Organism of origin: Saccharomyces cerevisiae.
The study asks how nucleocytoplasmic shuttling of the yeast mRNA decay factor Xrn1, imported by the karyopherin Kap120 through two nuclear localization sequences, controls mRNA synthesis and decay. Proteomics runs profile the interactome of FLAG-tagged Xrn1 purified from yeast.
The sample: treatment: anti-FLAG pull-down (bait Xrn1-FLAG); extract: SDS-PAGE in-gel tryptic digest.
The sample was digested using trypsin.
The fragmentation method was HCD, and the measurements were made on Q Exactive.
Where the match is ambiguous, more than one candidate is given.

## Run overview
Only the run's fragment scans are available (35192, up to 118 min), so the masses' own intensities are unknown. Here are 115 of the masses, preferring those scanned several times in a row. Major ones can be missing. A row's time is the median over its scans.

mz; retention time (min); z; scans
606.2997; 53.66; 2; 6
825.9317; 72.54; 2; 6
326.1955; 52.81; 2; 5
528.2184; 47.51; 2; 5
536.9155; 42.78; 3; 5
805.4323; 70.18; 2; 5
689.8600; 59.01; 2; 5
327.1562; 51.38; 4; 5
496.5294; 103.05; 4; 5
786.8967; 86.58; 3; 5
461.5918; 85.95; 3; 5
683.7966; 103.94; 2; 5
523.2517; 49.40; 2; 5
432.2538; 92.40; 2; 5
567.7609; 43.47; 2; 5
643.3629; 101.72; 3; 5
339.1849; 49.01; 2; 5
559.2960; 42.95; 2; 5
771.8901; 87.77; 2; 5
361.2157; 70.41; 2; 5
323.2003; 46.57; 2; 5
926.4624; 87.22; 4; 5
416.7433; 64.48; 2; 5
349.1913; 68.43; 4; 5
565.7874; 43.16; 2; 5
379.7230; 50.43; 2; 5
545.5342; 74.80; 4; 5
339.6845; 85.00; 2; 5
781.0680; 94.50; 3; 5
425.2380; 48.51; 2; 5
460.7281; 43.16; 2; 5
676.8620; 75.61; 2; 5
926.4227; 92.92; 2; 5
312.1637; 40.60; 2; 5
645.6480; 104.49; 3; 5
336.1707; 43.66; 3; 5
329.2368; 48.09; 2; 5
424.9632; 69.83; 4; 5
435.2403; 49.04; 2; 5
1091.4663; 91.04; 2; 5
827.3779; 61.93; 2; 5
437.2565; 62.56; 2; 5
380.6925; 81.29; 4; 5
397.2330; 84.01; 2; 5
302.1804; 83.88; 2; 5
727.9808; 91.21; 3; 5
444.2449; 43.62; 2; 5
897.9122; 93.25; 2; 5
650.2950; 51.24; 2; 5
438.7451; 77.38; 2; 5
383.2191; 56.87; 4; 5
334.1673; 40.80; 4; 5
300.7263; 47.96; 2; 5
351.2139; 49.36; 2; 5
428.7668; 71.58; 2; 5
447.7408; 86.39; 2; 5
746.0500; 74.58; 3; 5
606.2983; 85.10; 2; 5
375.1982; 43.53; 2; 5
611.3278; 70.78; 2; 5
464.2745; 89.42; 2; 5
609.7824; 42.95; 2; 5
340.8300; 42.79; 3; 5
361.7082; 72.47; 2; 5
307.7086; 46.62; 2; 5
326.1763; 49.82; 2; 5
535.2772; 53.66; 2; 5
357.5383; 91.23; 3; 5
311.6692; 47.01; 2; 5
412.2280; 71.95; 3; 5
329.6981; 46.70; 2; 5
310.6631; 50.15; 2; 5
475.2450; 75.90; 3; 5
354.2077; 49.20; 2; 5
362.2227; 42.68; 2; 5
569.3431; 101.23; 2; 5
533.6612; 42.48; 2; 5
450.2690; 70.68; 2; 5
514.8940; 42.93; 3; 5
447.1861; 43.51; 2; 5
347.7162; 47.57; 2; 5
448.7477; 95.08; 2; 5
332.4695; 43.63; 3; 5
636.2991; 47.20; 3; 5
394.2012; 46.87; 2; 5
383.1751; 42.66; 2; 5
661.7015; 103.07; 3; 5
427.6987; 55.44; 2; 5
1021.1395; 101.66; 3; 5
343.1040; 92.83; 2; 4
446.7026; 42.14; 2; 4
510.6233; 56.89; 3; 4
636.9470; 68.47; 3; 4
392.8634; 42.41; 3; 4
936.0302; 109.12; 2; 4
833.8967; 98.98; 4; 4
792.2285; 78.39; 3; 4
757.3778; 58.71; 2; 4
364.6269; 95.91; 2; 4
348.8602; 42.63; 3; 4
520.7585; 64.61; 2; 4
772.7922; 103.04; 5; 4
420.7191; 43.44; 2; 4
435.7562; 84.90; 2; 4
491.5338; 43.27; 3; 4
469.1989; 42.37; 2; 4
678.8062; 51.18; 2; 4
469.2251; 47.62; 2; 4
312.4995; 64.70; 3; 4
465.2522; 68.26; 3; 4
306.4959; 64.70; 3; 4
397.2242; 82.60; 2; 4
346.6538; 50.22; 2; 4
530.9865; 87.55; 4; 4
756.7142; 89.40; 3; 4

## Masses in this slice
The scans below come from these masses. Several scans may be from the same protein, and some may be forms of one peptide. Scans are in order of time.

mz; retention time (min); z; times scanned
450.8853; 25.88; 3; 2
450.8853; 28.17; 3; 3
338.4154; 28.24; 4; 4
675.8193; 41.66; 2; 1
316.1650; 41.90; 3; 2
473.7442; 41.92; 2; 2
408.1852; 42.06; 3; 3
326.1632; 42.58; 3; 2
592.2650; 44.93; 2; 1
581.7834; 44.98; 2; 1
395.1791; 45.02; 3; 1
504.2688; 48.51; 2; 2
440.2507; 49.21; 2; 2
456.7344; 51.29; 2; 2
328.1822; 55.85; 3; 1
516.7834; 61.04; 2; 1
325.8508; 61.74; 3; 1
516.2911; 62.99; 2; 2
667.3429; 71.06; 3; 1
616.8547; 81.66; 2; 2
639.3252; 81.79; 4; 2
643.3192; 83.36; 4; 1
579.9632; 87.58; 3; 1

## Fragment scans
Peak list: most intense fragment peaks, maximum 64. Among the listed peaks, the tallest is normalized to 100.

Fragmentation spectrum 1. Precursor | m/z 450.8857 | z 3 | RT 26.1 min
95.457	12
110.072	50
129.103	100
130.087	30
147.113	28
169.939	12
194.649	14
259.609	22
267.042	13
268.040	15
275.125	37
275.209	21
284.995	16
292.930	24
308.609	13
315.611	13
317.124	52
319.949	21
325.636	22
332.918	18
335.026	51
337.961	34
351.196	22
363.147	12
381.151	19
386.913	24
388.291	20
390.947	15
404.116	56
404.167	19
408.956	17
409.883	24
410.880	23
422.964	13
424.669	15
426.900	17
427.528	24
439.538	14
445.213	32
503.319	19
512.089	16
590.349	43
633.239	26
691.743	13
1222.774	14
Assignments: y1-H2O at 129.103, b5^2 at 317.124, Imm-H at 110.072, y5 at 590.349, b2 at 275.125, precursor-NH3^3 at 445.213, y1-NH3 at 130.087, y1 at 147.113, b5 at 633.239, y6-NH3^2 at 351.196, b4^2 at 259.609, y2 at 275.209, y3 at 388.291, b3 at 404.167, b6^2 at 381.151, y4 at 503.319, b7^2 at 424.669, y3^2 at 194.649, b5-NH3^2 at 308.609
Candidate: HHENDQSDIKK - high
Protein: RNA polymerase-associated protein RTF1 (RTF1, P53064)

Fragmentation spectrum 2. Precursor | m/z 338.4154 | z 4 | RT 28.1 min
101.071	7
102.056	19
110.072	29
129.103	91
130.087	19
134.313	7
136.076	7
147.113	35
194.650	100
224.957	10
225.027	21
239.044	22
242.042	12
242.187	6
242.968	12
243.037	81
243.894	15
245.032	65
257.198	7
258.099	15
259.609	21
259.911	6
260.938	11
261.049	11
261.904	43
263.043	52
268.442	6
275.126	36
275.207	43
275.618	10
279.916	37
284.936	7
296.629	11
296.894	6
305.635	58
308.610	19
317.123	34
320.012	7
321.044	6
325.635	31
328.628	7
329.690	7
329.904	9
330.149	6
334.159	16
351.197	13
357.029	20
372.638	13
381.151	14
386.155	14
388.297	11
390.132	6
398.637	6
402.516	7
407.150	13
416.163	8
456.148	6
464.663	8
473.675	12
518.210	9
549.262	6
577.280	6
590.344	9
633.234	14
Same neutral mass as scan 1, in a different charge state, but 2 min later. Recurring here: scan 1's b5, b5^2, b6^2, y1, y2, y3, y3^2 and y5.
Assignments: y3^2 at 194.650, y1-H2O at 129.103, y2 at 275.207, b2 at 275.126, y1 at 147.113, b5^2 at 317.123, Imm-H at 110.072, b4^2 at 259.609, Imm-E at 102.056, y1-NH3 at 130.087, b5-NH3^2 at 308.610, precursor-NH3^4 at 334.159, b6^2 at 381.151, b3-H2O at 386.155, b5 at 633.234, b6-NH3^2 at 372.638, y6-NH3^2 at 351.197, b8-NH3^2 at 473.675, y3 at 388.297, b4 at 518.210, y5 at 590.344, y2-H2O at 257.198, Imm-Q at 101.071
Candidate: HHENDQSDIKK - high
Protein: RNA polymerase-associated protein RTF1 (RTF1, P53064)

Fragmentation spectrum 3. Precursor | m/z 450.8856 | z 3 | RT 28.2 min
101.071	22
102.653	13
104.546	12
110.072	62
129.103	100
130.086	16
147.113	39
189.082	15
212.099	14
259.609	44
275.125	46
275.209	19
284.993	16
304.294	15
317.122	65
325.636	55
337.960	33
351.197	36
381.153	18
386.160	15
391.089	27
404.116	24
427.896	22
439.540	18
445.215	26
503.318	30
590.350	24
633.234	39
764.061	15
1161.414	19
The same precursor as scan 1, but 2 min later. The peaks in common include that scan's b4^2, b5, b5^2, b6^2, y1, y2, y4 and y5.
Assignments: y1-H2O at 129.103, b5^2 at 317.122, Imm-H at 110.072, b2 at 275.125, b4^2 at 259.609, y1 at 147.113, b5 at 633.234, y6-NH3^2 at 351.197, y4 at 503.318, y5 at 590.350, Imm-Q at 101.071, y2 at 275.209, b6^2 at 381.153, y1-NH3 at 130.086, b3-H2O at 386.160
Candidate: HHENDQSDIKK - high
Protein: RNA polymerase-associated protein RTF1 (RTF1, P53064)

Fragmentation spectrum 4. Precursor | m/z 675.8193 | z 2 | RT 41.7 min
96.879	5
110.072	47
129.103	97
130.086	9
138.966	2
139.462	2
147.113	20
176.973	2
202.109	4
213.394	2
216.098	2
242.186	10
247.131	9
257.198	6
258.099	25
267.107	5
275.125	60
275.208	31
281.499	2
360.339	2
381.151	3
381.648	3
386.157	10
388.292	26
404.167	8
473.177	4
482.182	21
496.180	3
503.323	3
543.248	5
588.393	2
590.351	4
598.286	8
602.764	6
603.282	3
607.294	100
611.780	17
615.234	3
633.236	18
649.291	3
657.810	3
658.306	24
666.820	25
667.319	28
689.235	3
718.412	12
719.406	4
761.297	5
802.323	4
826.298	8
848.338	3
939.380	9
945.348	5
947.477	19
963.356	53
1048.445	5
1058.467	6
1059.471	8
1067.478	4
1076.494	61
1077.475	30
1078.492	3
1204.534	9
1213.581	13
The same neutral mass as scan 2, at another charge, but 14 min later. The peaks in common include that scan's b2, b5, b6^2, y1, y2, y3 and y5.
Assignments: y10^2 at 607.294, y1-H2O at 129.103, b2 at 275.125, b8 at 963.356, Imm-H at 110.072, y2 at 275.208, precursor-H2O^2+i at 667.319, y3 at 388.292, precursor-H2O^2 at 666.820, b8^2 at 482.182, y1 at 147.113, y8 at 947.477, b5 at 633.236, y10 at 1213.581, y6 at 718.412, internal IK at 242.186, b3-H2O at 386.157, a2 at 247.131, y1-NH3 at 130.086, b10 at 1204.534, b3 at 404.167, y10-H2O^2 at 598.286, y2-H2O at 257.198, b6 at 761.297, internal HE at 267.107, b8-H2O at 945.348, b8-H2O^2 at 473.177, y5 at 590.351, y4 at 503.323, internal HEND at 496.180, b6^2 at 381.151, internal QS at 216.098
Candidate: HHENDQSDIKK - fairly high
Protein: RNA polymerase-associated protein RTF1 (RTF1, P53064)

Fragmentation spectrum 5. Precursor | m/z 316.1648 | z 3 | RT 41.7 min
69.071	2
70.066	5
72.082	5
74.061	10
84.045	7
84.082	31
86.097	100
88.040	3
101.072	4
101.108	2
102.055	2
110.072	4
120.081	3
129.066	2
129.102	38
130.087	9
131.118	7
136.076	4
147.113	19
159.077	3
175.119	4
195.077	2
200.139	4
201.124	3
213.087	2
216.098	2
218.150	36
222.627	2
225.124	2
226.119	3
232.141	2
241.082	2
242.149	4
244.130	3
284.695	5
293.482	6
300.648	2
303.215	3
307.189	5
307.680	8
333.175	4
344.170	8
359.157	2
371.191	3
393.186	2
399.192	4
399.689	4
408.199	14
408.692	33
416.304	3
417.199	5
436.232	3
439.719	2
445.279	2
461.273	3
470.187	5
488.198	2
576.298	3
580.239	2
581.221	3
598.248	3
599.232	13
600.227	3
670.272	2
Assignments: Imm-L/I at 86.097, y1-H2O at 129.102, y2 at 218.150, y7-NH3^2 at 408.692, Imm-K-NH3 at 84.082, y1 at 147.113, y7-H2O^2 at 408.199, y1^2 at 74.061, y1-NH3 at 130.087, y6-H2O^2 at 344.170, Imm-E-H2O at 84.045, y7^2 at 417.199, y2-H2O at 200.139, y3 at 333.175, b2 at 242.149, Imm-Q at 101.072, y5 at 576.298, Imm-D at 88.040, y2-NH3 at 201.124, b3 at 371.191, internal DK at 244.130, y4 at 461.273, Imm-E at 102.055, internal DKD at 359.157, b2-NH3 at 225.124, y4-NH3^2 at 222.627, internal EDKD at 488.198, Imm-K at 101.108
Candidate: LQEDKDAK - fairly high
Protein: RNA polymerase-associated protein RTF1 (RTF1, P53064)

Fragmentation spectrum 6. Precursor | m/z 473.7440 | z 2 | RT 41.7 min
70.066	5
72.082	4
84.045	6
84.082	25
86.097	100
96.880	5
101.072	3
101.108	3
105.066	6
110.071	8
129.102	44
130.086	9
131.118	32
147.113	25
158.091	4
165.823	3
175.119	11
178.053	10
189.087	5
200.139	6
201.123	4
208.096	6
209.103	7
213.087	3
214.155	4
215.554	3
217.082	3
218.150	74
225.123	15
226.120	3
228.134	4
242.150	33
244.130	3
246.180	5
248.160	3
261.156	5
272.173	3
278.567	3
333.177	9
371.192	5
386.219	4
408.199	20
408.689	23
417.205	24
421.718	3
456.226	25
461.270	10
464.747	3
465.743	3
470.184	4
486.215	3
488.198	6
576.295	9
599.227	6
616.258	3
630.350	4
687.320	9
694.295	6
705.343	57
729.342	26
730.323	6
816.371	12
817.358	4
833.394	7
Same neutral mass as scan 5, in a different charge state and at about the same time. The peaks in common include scan 5's b2, b3, y1, y2, y3, y4, y5 and y7^2.
Assignments: Imm-L/I at 86.097, y2 at 218.150, y6 at 705.343, y1-H2O at 129.102, b2 at 242.150, b6 at 729.342, y1 at 147.113, Imm-K-NH3 at 84.082, y7^2 at 417.205, y7-NH3^2 at 408.689, y7-H2O^2 at 408.199, b2-NH3 at 225.123, y7-NH3 at 816.371, y4 at 461.270, y5 at 576.295, y1-NH3 at 130.086, y3 at 333.177, y7 at 833.394, Imm-E-H2O at 84.045, internal EDKD at 488.198, y2-H2O at 200.139, b3 at 371.192, y2-NH3 at 201.123, a2 at 214.155, b4 at 486.215, Imm-K at 101.108, Imm-Q at 101.072, internal DK at 244.130
Candidate: LQEDKDAK - high
Protein: RNA polymerase-associated protein RTF1 (RTF1, P53064)

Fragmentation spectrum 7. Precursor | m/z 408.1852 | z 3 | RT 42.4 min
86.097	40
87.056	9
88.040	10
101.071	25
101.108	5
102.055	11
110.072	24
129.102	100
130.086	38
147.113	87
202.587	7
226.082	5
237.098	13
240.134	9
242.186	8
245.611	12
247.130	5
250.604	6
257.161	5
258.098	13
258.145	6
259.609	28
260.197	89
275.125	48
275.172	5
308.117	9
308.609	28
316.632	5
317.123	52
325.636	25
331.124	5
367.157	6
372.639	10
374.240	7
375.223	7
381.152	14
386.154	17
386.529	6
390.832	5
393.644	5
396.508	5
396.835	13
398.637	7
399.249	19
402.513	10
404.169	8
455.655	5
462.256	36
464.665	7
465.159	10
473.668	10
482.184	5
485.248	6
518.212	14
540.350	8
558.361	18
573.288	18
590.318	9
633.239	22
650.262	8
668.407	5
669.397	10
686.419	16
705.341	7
Compared with scan 4, the neutral mass is about 128.09 Da lighter. Recurring here: scan 4's b2, b3, b5, b6^2, b8^2 and y1. Moved by the same mass: that scan's y3 to 260.197 (y2 here), y4 to 375.223 (y3 here), y5 to 462.256 (y4 here), y6 to 590.318 (y5 here).
Assignments: y1-H2O at 129.102, y2 at 260.197, y1 at 147.113, b5^2 at 317.123, b2 at 275.125, Imm-L/I at 86.097, y1-NH3 at 130.086, y4 at 462.256, b5-NH3^2 at 308.609, b4^2 at 259.609, Imm-Q at 101.071, Imm-H at 110.072, b5 at 633.239, y5-NH3 at 573.288, b3-H2O at 386.154, b6^2 at 381.152, b4 at 518.212, Imm-E at 102.055, b6-NH3^2 at 372.639, b8-NH3^2 at 473.668, Imm-D at 88.040, precursor-NH3^3 at 402.513, b5-H2O^2 at 308.117, Imm-N at 87.056, y5 at 590.318, y2-H2O at 242.186, b3 at 404.169, y6 at 705.341, b3^2 at 202.587, y3 at 375.223, b4-H2O^2 at 250.604, a2 at 247.130, Imm-K at 101.108, b8^2 at 482.184, internal DQS at 331.124
Candidate: HHENDQSDIK - high
Protein: RNA polymerase-associated protein RTF1 (RTF1, P53064)
Likely also present: KQAIVQK, 2+, precursor 407.76. Ions: b2 at 257.161, y2 at 275.172, y3 at 374.240, b5 at 540.350, y5 at 558.361, b6 at 668.407, y6 at 686.419

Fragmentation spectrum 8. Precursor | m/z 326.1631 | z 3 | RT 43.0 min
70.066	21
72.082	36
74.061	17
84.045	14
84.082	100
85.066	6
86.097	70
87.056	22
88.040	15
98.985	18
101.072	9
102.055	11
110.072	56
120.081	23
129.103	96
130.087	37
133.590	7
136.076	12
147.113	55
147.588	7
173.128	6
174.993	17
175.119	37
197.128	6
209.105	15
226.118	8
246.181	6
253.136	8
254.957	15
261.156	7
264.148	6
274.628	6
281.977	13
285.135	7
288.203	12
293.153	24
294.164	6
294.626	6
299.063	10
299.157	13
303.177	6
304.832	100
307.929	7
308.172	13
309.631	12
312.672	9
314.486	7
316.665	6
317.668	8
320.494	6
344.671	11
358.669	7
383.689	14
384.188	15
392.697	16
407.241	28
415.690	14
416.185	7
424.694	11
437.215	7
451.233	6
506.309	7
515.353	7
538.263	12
Assignments: precursor-CH4SO^3 at 304.832, Imm-K-NH3 at 84.082, y1-H2O at 129.103, Imm-H at 110.072, y1 at 147.113, y1-NH3 at 130.087, Imm-F at 120.081, Imm-N at 87.056, y1^2 at 74.061, b6^2 at 415.690, Imm-Q-NH3 at 84.045, Imm-Q at 101.072, b4^2 at 285.135, b5^2 at 358.669, y2 at 261.156, b2^2 at 147.588, b2 at 294.164
Candidate: HRM(ox)QFNK - fairly high
Protein: RNA polymerase-associated protein RTF1 (RTF1, P53064)

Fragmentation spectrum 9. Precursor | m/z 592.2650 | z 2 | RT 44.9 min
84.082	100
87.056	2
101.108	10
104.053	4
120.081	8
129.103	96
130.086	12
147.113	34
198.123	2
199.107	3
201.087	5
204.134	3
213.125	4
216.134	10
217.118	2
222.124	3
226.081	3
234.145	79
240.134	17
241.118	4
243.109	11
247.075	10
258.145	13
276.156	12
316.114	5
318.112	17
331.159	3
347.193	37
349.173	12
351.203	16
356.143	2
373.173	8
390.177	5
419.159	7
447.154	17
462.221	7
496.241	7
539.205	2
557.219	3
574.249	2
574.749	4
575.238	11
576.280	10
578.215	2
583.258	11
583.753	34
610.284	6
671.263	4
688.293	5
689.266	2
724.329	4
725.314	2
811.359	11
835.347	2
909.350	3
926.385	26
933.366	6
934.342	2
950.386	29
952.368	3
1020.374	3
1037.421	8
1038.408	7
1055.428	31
Assignments: Imm-K-NH3 at 84.082, y1-H2O at 129.103, y2 at 234.145, precursor-NH3^2 at 583.753, y1 at 147.113, y9 at 1055.428, b8 at 950.386, y8 at 926.385, b2-H2O at 240.134, b2 at 258.145, y1-NH3 at 130.086, y3 at 349.173, y7 at 811.359, precursor-H2O^2 at 583.258, a1 at 101.108, y2-H2O at 216.134, Imm-F at 120.081, b9 at 1037.421, b3 at 373.173, y4 at 496.241, y9-NH3 at 1038.408, y5 at 610.284, b8-NH3 at 933.366, b6 at 688.293, b2-NH3 at 241.118, y6 at 724.329, b6-NH3 at 671.263, b5-NH3 at 557.219, y3-H2O at 331.159, b3-NH3 at 356.143, y2-NH3 at 217.118, b5 at 574.249, Imm-N at 87.056
Candidate: KEDSNNFDSK - high
Protein: RNA polymerase-associated protein RTF1 (RTF1, P53064)

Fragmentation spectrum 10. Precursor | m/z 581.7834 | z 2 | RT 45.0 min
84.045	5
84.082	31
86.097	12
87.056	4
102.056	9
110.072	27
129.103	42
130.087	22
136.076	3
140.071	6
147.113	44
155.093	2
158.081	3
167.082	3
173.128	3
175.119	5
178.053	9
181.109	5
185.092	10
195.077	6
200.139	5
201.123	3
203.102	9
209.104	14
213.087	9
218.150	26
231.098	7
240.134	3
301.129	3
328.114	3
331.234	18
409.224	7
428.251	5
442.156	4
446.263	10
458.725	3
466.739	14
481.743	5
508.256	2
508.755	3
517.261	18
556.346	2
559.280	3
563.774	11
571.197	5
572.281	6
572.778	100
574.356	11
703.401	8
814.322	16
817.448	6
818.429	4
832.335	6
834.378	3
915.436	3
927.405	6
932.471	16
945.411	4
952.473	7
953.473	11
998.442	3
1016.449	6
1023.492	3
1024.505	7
Assignments: precursor-H2O^2 at 572.778, y1 at 147.113, y1-H2O at 129.103, Imm-K-NH3 at 84.082, y2 at 218.150, y1-NH3 at 130.087, y9^2 at 517.261, y3 at 331.234, b7-H2O at 814.322, y8 at 932.471, y8^2 at 466.739, Imm-L/I at 86.097, y5 at 574.356, y4 at 446.263, b2-H2O at 213.087, a2 at 203.102, a1 at 102.056, y6 at 703.401, y7^2 at 409.224, b2 at 231.098, b7 at 832.335, b9 at 1016.449, b8-H2O at 927.405, y7 at 817.448, b5-H2O at 571.197, Imm-E-H2O at 84.045, y4-H2O at 428.251, y2-H2O at 200.139, b8 at 945.411, Imm-N at 87.056, b4-H2O at 442.156, b9-H2O at 998.442, y2-NH3 at 201.123, y9-NH3^2 at 508.755, y8-NH3 at 915.436, b3-H2O at 328.114, y9-H2O^2 at 508.256, y5-H2O at 556.346
Candidate: ETN(deam)NEKDIAK - fairly high
Protein: RNA polymerase-associated protein RTF1 (RTF1, P53064)

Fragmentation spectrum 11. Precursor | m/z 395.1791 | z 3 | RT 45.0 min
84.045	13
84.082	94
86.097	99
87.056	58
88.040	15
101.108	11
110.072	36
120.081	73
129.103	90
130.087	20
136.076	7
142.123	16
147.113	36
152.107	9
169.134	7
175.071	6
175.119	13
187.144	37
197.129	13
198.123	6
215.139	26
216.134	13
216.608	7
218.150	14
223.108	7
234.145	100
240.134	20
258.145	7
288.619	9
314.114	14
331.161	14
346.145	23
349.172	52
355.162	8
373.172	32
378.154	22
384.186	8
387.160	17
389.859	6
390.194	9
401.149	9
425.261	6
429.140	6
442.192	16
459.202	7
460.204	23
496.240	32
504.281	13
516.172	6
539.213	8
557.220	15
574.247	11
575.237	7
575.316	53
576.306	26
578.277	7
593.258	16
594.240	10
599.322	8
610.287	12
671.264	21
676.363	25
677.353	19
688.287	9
Same neutral mass as scan 9, at another charge and at about the same time. The peaks in common include that scan's b3, b5, b6, y1, y2, y3, y4 and y5.
Assignments: y2 at 234.145, Imm-K-NH3 at 84.082, y1-H2O at 129.103, Imm-F at 120.081, Imm-N at 87.056, y3 at 349.172, y1 at 147.113, b3 at 373.172, y4 at 496.240, b4 at 460.204, b6-NH3 at 671.264, b2-H2O at 240.134, y1-NH3 at 130.087, b4-H2O at 442.192, y5-NH3 at 593.258, b5-NH3 at 557.220, Imm-D at 88.040, y3-H2O at 331.161, y2-H2O at 216.134, Imm-E-H2O at 84.045, y5 at 610.287, a1 at 101.108, b5 at 574.247, b6 at 688.287, b3-H2O at 355.162, b2 at 258.145
Candidate: KEDSNNFDSK - high
Protein: RNA polymerase-associated protein RTF1 (RTF1, P53064)

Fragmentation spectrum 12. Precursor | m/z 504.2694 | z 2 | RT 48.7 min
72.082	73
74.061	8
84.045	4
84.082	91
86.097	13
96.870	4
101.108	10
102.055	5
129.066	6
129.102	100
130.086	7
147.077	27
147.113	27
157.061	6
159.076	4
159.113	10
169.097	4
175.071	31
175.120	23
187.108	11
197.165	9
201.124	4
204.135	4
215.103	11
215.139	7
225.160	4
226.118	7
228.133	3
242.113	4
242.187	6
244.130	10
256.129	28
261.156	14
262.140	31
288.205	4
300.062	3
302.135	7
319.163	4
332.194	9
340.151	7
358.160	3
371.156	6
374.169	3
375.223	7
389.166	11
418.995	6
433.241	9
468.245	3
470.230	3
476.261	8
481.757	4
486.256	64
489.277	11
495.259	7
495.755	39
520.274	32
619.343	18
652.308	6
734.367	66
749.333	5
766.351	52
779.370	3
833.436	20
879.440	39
Assignments: Imm-K-NH3 at 84.082, y6 at 766.351, y7 at 879.440, precursor-NH3^2 at 495.755, y1 at 175.120, Imm-L/I at 86.097, y4 at 489.277, a1 at 101.108, precursor-H2O^2 at 495.259, y5 at 652.308, b2 at 242.187, y6-NH3 at 749.333, b2-NH3 at 225.160, y2 at 288.205
Candidate: KLNM(diox)SNIR - fairly high
Protein: RNA polymerase-associated protein RTF1 (RTF1, P53064)

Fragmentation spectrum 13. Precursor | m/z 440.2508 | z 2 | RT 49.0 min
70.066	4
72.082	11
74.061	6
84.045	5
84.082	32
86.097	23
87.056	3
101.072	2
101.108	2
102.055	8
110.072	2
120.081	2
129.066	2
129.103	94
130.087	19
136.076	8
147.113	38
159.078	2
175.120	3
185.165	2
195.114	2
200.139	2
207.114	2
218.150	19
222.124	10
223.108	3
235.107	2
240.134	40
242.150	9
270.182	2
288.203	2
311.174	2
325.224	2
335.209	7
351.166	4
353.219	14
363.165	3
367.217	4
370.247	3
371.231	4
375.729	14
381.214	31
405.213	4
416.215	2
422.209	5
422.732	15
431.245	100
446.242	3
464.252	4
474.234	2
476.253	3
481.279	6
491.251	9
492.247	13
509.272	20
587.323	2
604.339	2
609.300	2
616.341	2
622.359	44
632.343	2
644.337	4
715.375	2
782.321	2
Assignments: precursor-H2O^2 at 431.245, y1-H2O at 129.103, y5 at 622.359, b2-H2O at 240.134, y1 at 147.113, Imm-K-NH3 at 84.082, y3 at 381.214, Imm-L/I at 86.097, y4 at 509.272, y2 at 218.150, y1-NH3 at 130.087, b3-H2O at 353.219, y6^2 at 375.729, y4-NH3 at 492.247, internal LQ at 242.150, Imm-Y at 136.076, a1 at 102.055, b4-H2O at 481.279, Imm-E-H2O at 84.045, internal LQY at 405.213, b5-H2O at 644.337, y6-NH3^2 at 367.217, b3 at 371.231, internal QYA at 363.165, internal KLQ at 370.247, internal LQYA at 476.253, y2-H2O at 200.139, Imm-K at 101.108, b6-H2O at 715.375, internal YA-CO at 207.114, Imm-Q at 101.072, internal YA at 235.107
Candidate: EKLQYAK - high
Protein: RNA polymerase-associated protein RTF1 (RTF1, P53064)

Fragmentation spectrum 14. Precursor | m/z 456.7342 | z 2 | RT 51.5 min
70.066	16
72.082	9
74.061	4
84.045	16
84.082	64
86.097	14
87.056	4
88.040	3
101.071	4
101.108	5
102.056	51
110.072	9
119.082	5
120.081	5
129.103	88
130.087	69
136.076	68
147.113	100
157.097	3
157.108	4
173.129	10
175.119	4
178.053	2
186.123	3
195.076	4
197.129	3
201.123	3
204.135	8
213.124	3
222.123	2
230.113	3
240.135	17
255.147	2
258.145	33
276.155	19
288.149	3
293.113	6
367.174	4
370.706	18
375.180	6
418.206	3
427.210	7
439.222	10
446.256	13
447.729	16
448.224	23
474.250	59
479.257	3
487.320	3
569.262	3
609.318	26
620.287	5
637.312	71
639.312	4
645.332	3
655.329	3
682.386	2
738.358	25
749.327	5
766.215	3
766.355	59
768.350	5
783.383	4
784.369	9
Assignments: y1 at 147.113, y1-H2O at 129.103, b5 at 637.312, y1-NH3 at 130.087, Imm-Y at 136.076, Imm-K-NH3 at 84.082, b6 at 766.355, b4 at 474.250, Imm-E at 102.056, y2-H2O at 258.145, a5 at 609.318, a6 at 738.358, precursor-NH3^2 at 448.224, y2 at 276.155, precursor-H2O^2 at 447.729, Imm-E-H2O at 84.045, a4 at 446.256, y3 at 439.222, Imm-V at 72.082, b3 at 375.180, internal YE at 293.113, b6-NH3 at 749.327, b5-NH3 at 620.287, Imm-K at 101.108, b2 at 288.149
Candidate: RMSVYEK - high
Protein: RNA polymerase-associated protein RTF1 (RTF1, P53064)

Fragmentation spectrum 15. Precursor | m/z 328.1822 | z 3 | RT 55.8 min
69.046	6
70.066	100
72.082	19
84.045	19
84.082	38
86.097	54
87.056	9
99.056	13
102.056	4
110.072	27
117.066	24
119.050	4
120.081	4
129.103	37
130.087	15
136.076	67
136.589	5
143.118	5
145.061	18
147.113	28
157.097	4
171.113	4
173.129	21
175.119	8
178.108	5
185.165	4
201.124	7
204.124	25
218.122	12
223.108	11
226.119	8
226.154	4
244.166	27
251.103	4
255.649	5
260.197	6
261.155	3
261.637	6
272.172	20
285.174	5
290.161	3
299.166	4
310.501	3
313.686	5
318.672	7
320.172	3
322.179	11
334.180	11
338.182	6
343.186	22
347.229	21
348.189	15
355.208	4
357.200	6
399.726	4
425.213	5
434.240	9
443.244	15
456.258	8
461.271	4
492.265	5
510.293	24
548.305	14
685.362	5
Assignments: Imm-P at 70.066, Imm-L/I at 86.097, Imm-K-NH3 at 84.082, y1-H2O at 129.103, y1 at 147.113, Imm-H at 110.072, y6^2 at 343.186, y8^2 at 443.244, y1-NH3 at 130.087, y3 at 348.189, y5 at 548.305, b4^2 at 218.122, precursor-H2O^3 at 322.179, y6-H2O^2 at 334.180, Imm-N at 87.056, y8-H2O^2 at 434.240, b5^2 at 261.637, internal SLH at 338.182, y6 at 685.362, internal SLHS at 425.213, a2 at 157.097, y7^2 at 399.726, y4 at 461.271, internal SLH-H2O at 320.172, y2 at 261.155
Candidate: PSLHSLSNK - high
Protein: RNA polymerase-associated protein RTF1 (RTF1, P53064)

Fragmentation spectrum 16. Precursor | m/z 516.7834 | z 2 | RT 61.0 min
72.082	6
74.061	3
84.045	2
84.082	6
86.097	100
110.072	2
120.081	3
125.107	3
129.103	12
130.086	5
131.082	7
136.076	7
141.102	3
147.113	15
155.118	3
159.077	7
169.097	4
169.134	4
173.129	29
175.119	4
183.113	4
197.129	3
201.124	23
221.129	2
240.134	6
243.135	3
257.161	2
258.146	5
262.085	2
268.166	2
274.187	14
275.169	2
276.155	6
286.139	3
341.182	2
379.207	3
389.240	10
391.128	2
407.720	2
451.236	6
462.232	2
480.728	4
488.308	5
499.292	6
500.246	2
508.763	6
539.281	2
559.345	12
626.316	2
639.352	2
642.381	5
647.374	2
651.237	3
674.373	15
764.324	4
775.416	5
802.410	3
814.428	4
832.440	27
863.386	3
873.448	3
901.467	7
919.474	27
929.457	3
Assignments: Imm-L/I at 86.097, a2 at 173.129, y9 at 919.474, y8 at 832.440, b2 at 201.124, y1 at 147.113, y6 at 674.373, y1-H2O at 129.103, y5 at 559.345, y3 at 389.240, internal GT at 159.077, y9-H2O at 901.467, internal GT-CO at 131.082, Imm-V at 72.082, y9-H2O^2 at 451.236, y2 at 276.155, b3-H2O at 240.134, Imm-K-NH3 at 84.082, b3 at 258.146, y1-NH3 at 130.086, y7 at 775.416, y4 at 488.308, b2-H2O at 183.113, y8-H2O at 814.428, internal LE at 243.135, Imm-T at 74.061, internal N(deam)AV at 286.139, y7-H2O^2 at 379.207, b4-H2O at 341.182, Imm-E-H2O at 84.045, y8-H2O^2 at 407.720, b7-H2O at 626.316
Candidate: LSGTN(deam)AVLEK - high
Protein: RNA polymerase-associated protein RTF1 (RTF1, P53064)

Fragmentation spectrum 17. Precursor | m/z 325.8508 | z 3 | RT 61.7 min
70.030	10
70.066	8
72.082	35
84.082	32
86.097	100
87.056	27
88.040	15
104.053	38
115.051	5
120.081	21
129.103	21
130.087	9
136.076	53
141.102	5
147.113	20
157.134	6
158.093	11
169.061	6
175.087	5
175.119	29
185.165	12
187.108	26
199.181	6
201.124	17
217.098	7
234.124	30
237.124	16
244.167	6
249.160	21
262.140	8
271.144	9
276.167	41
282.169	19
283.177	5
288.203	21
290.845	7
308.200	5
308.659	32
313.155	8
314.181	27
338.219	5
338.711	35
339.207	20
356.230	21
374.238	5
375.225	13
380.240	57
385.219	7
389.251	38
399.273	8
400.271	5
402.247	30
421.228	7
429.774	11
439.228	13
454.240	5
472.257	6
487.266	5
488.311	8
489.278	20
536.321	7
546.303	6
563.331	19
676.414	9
Relative to scan 12, this peptide measures about 31.99 Da lighter. Shared peaks include scan 12's y1, y2 and y4.
Assignments: Imm-L/I at 86.097, Imm-M at 104.053, Imm-K-NH3 at 84.082, y3 at 402.247, y1 at 175.119, Imm-N at 87.056, y2 at 288.203, b3 at 356.230, y4 at 489.278, y1-NH3 at 158.093, y3-NH3 at 385.219, y4-NH3 at 472.257, b4 at 487.266, b3-H2O at 338.219
Candidate: KLNMSNIR - high
Protein: RNA polymerase-associated protein RTF1 (RTF1, P53064)

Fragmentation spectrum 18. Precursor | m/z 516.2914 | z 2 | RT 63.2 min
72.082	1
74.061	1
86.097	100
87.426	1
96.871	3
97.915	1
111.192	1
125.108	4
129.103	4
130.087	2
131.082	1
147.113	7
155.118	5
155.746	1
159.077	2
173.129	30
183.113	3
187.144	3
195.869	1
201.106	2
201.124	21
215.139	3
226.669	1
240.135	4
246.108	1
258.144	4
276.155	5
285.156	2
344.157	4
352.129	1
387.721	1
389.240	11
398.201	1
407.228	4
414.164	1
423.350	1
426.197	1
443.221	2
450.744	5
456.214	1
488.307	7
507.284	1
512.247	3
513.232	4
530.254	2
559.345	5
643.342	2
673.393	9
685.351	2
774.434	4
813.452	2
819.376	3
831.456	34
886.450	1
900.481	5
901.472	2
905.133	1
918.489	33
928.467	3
Against scan 16, the neutral mass is about 0.98 Da lighter. The peaks in common include scan 16's b2, b3, y1, y2, y3, y4 and y5. Shifted by that mass: that scan's y6 to 673.393, y7 to 774.434, y8 to 831.456, y9 to 918.489.
Assignments: Imm-L/I at 86.097, y8 at 831.456, y9 at 918.489, a2 at 173.129, b2 at 201.124, y3 at 389.240, y6 at 673.393, y1 at 147.113, y4 at 488.307, y2 at 276.155, y9-H2O at 900.481, y9-H2O^2 at 450.744, y5 at 559.345, y8-H2O^2 at 407.228, b3-H2O at 240.135, b3 at 258.144, y7 at 774.434, internal GTNA at 344.157, y1-H2O at 129.103, b2-H2O at 183.113, y8-H2O at 813.452, y1-NH3 at 130.087, internal NAV at 285.156, b7 at 643.342, internal GT at 159.077, precursor-H2O^2 at 507.284, Imm-V at 72.082, b5-NH3 at 456.214, internal SGT at 246.108, y7^2 at 387.721, internal GT-CO at 131.082, Imm-T at 74.061
Candidate: LSGTNAVLEK - high
Protein: RNA polymerase-associated protein RTF1 (RTF1, P53064)

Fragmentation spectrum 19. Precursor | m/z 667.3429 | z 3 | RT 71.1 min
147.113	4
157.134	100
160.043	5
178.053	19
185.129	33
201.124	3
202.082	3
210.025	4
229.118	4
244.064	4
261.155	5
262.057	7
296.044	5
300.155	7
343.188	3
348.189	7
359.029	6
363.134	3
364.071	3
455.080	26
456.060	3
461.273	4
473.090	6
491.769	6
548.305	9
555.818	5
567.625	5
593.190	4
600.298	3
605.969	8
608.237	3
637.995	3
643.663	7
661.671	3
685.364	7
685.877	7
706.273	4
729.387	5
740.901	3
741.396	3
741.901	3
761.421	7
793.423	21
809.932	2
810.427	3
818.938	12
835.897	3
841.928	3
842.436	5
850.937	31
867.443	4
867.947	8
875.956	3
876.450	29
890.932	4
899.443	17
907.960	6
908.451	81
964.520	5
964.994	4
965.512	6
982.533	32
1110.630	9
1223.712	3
Against scan 15, this peptide measures about 1017.48 Da heavier. The peaks in common include scan 15's y1, y2, y3, y4, y5, y6 and y6^2. Moved by the same mass, divided by the ion's charge: that scan's y7^2 to 908.451 (y16^2 here).
Assignments: a2 at 157.134, y16^2 at 908.451, b2 at 185.129, y9 at 982.533, y15^2 at 850.937, y16-CH4SO^2 at 876.450, y14^2 at 793.423, y16-H2O^2 at 899.443, y15-CH4SO^2 at 818.938, y10 at 1110.630, y5 at 548.305, y16^3 at 605.969, y14-CH4SO^2 at 761.421, b3 at 300.155, y3 at 348.189, y12^2 at 685.877, y17^3 at 643.663, y6 at 685.364, y9^2 at 491.769, y9-NH3 at 965.512, y10^2 at 555.818, y15^3 at 567.625, y2 at 261.155, y9-H2O at 964.520, y15-H2O^2+i at 842.436, y4 at 461.273, y17^2 at 964.994, internal LD at 229.118, y1 at 147.113, y6^2 at 343.188, precursor-NH3^3 at 661.671, y13-NH3^2+i at 741.901, y15-H2O^2 at 841.928, y13-NH3^2 at 741.396, internal SN at 202.082, y11 at 1223.712, y13-H2O^2 at 740.901, internal SQM(ox) at 363.134, internal SL at 201.124
Candidate: ALDN(deam)SQM(ox)IKPSLHSLSNK - high
Protein: RNA polymerase-associated protein RTF1 (RTF1, P53064)

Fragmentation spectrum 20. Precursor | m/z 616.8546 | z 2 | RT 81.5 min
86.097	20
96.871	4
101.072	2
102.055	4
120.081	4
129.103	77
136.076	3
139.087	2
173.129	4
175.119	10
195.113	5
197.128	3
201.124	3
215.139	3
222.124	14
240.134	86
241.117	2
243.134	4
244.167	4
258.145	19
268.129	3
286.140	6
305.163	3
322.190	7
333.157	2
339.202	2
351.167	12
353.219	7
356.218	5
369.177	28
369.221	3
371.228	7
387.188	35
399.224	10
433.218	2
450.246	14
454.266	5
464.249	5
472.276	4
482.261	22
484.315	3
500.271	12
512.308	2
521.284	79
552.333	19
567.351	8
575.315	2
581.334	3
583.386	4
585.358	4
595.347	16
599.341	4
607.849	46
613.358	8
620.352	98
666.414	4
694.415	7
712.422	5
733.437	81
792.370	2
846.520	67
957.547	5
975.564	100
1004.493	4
Assignments: y8 at 975.564, y5 at 620.352, b2-H2O at 240.134, y6 at 733.437, y4 at 521.284, y7 at 846.520, precursor-H2O^2 at 607.849, b3 at 387.188, b3-H2O at 369.177, b4-H2O at 482.261, Imm-L/I at 86.097, b2 at 258.145, y9^2 at 552.333, b5-H2O at 595.347, y3 at 450.246, b4 at 500.271, y1 at 175.119, b5 at 613.358, y2 at 322.190, internal KEL-H2O at 353.219, b6-H2O at 694.415, internal KEL at 371.228, internal ELL at 356.218, y8-H2O at 957.547, b6 at 712.422, internal EL at 243.134, Imm-F at 120.081, a5 at 585.358, a4 at 472.276, a1 at 102.055, internal KELL at 484.315, internal EL-CO at 215.139, y2-NH3 at 305.163, Imm-Q at 101.072, b2-NH3 at 241.117, y3-NH3 at 433.218
Candidate: EKELLVAQFR - high
Protein: RNA polymerase-associated protein RTF1 (RTF1, P53064)

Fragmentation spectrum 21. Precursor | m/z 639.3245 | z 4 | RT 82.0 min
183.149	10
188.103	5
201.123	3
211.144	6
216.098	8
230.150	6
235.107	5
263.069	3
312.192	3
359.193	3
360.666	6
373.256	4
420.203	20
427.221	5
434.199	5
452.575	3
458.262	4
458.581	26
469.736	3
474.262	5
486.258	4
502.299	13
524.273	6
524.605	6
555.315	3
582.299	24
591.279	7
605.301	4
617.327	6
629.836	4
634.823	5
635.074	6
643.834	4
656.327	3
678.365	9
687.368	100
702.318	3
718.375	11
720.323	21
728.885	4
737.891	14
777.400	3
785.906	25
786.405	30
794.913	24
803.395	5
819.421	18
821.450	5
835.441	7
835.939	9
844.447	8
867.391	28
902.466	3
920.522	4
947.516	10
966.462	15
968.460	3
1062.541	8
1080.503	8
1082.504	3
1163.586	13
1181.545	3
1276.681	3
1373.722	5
Assignments: y12^2 at 687.368, y14-NH3^2 at 786.405, b7 at 867.391, y12^3 at 458.581, y14-H2O^2 at 785.906, y14^2 at 794.913, y10^2 at 582.299, b6 at 720.323, y7 at 819.421, b8 at 966.462, y13^2 at 737.891, y10 at 1163.586, y4 at 502.299, y6 at 718.375, internal PL-CO at 183.149, y8 at 947.516, y12-H2O^2 at 678.365, y15-NH3^2 at 835.939, y15^2 at 844.447, b9 at 1080.503, y9 at 1062.541, internal NT at 216.098, b10^2 at 591.279, y15-H2O^2 at 835.441, y5 at 617.327, internal PL at 211.144, b2 at 230.150, precursor-H2O^4+i at 635.074, b6^2 at 360.666, internal PLTD at 427.221, y8^2 at 474.262, internal NT-CO at 188.103, b7^2 at 434.199, b7-CH4SO at 803.395, y12 at 1373.722, precursor-H2O^4 at 634.823, b4 at 458.262, b5 at 605.301, y13-H2O^2 at 728.885, y11-H2O^2 at 629.836, y3 at 373.256, b10 at 1181.545, internal TPL at 312.192, b8-CH4SO at 902.466, b3 at 359.193, b6-CH4SO at 656.327, b6-H2O at 702.318, internal PLTDK at 555.315, b19-H2O^2 at 1082.504, internal M(ox)D at 263.069, y11 at 1276.681
Candidate: TKEVM(ox)DFVNTPLTDKTTDEVVR - high
Protein: RNA polymerase-associated protein RTF1 (RTF1, P53064)

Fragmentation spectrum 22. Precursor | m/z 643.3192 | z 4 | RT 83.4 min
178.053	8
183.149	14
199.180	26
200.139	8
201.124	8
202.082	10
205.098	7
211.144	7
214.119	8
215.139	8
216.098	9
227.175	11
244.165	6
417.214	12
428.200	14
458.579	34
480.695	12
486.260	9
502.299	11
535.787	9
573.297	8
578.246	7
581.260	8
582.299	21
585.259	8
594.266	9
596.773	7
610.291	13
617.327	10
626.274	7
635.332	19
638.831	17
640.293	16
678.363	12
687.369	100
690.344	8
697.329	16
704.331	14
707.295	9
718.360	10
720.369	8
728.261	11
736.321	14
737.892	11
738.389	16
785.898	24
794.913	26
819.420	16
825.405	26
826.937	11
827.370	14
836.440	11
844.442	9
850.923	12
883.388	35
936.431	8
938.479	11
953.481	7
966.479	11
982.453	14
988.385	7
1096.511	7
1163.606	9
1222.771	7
Against scan 21, this peptide measures about 15.98 Da heavier. Recurring here: that scan's y7, y10, y10^2, y12^2, y12^3, y13^2, y14^2 and y15^2. Shifted by that mass: scan 21's b7 to 883.388, b8 to 982.453.
Assignments: y12^2 at 687.369, b7 at 883.388, y12^3 at 458.579, y14^2 at 794.913, y14-H2O^2 at 785.898, y10^2 at 582.299, y11^2 at 638.831, y7 at 819.420, y13^2+i at 738.389, internal PL-CO at 183.149, b6 at 736.321, b8 at 982.453, y12-H2O^2 at 678.363, y17-H2O^2 at 966.479, y13^2 at 737.892, y4 at 502.299, y5 at 617.327, internal NT at 216.098, y10 at 1163.606, y15^2 at 844.442, internal LT at 215.139, internal VN at 214.119, y10-H2O^2 at 573.297, b9 at 1096.511, internal PL at 211.144
Candidate: TKEVM(diox)DFVNTPLTDKTTDEVVR - medium
Protein: RNA polymerase-associated protein RTF1 (RTF1, P53064), if the peptide is right

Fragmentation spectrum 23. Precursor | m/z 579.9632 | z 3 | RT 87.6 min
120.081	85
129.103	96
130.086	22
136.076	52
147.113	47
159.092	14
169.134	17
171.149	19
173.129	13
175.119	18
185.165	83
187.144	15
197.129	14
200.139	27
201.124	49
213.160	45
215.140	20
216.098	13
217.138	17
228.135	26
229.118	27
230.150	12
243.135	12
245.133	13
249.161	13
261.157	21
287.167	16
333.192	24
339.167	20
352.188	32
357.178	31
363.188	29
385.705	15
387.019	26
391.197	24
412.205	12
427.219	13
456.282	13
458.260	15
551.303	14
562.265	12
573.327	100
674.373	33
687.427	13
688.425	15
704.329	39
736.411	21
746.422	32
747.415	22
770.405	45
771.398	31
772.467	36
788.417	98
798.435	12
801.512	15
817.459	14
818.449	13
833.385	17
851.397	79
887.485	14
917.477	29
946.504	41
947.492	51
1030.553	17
Assignments: y5 at 573.327, y7 at 788.417, y1-H2O at 129.103, Imm-F at 120.081, b7 at 851.397, y1 at 147.113, y7-H2O at 770.405, b6 at 704.329, y6 at 674.373, y3 at 363.188, y1-NH3 at 130.086, b7-H2O at 833.385, y5^2 at 287.167, b4 at 458.260, y7-H2O^2 at 385.705, y8 at 887.485, internal PLTD at 427.219, b2 at 230.150
Candidate: TKEVMDFVNTPLTDK - high
Protein: RNA polymerase-associated protein RTF1 (RTF1, P53064)

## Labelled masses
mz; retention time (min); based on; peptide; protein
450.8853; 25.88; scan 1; HHENDQSDIKK; RTF1
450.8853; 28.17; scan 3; HHENDQSDIKK; RTF1
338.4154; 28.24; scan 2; HHENDQSDIKK; RTF1
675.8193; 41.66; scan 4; HHENDQSDIKK; RTF1
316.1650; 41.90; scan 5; LQEDKDAK; RTF1
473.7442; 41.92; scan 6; LQEDKDAK; RTF1
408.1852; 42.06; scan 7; HHENDQSDIK; RTF1
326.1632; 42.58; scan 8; HRM(ox)QFNK; RTF1
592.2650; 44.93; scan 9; KEDSNNFDSK; RTF1
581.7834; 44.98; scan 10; ETN(deam)NEKDIAK; RTF1
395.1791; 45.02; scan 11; KEDSNNFDSK; RTF1
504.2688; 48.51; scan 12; KLNM(diox)SNIR; RTF1
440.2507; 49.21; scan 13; EKLQYAK; RTF1
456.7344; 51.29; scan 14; RMSVYEK; RTF1
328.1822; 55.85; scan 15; PSLHSLSNK; RTF1
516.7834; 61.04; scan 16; LSGTN(deam)AVLEK; RTF1
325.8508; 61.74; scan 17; KLNMSNIR; RTF1
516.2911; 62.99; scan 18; LSGTNAVLEK; RTF1
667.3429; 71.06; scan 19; ALDN(deam)SQM(ox)IKPSLHSLSNK; RTF1
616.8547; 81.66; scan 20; EKELLVAQFR; RTF1
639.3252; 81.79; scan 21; TKEVM(ox)DFVNTPLTDKTTDEVVR; RTF1
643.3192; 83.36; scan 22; TKEVM(diox)DFVNTPLTDKTTDEVVR (uncertain); RTF1, if the peptide is right
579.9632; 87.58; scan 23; TKEVMDFVNTPLTDK; RTF1

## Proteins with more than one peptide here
- Scans 1, 2, 3, 4, 5, 6, 7, 8, 9, 10, 11, 12, 13, 14, 15, 16, 17, 18, 19, 20, 21 and 23: 15 peptides of RNA polymerase-associated protein RTF1 (RTF1, P53064). These scans cover residues 344-390, 392-401, 406-422, 433-450, 460-467, 474-483, 518-525 and 529-538 of its 558 residues. Scan 22 may belong here too.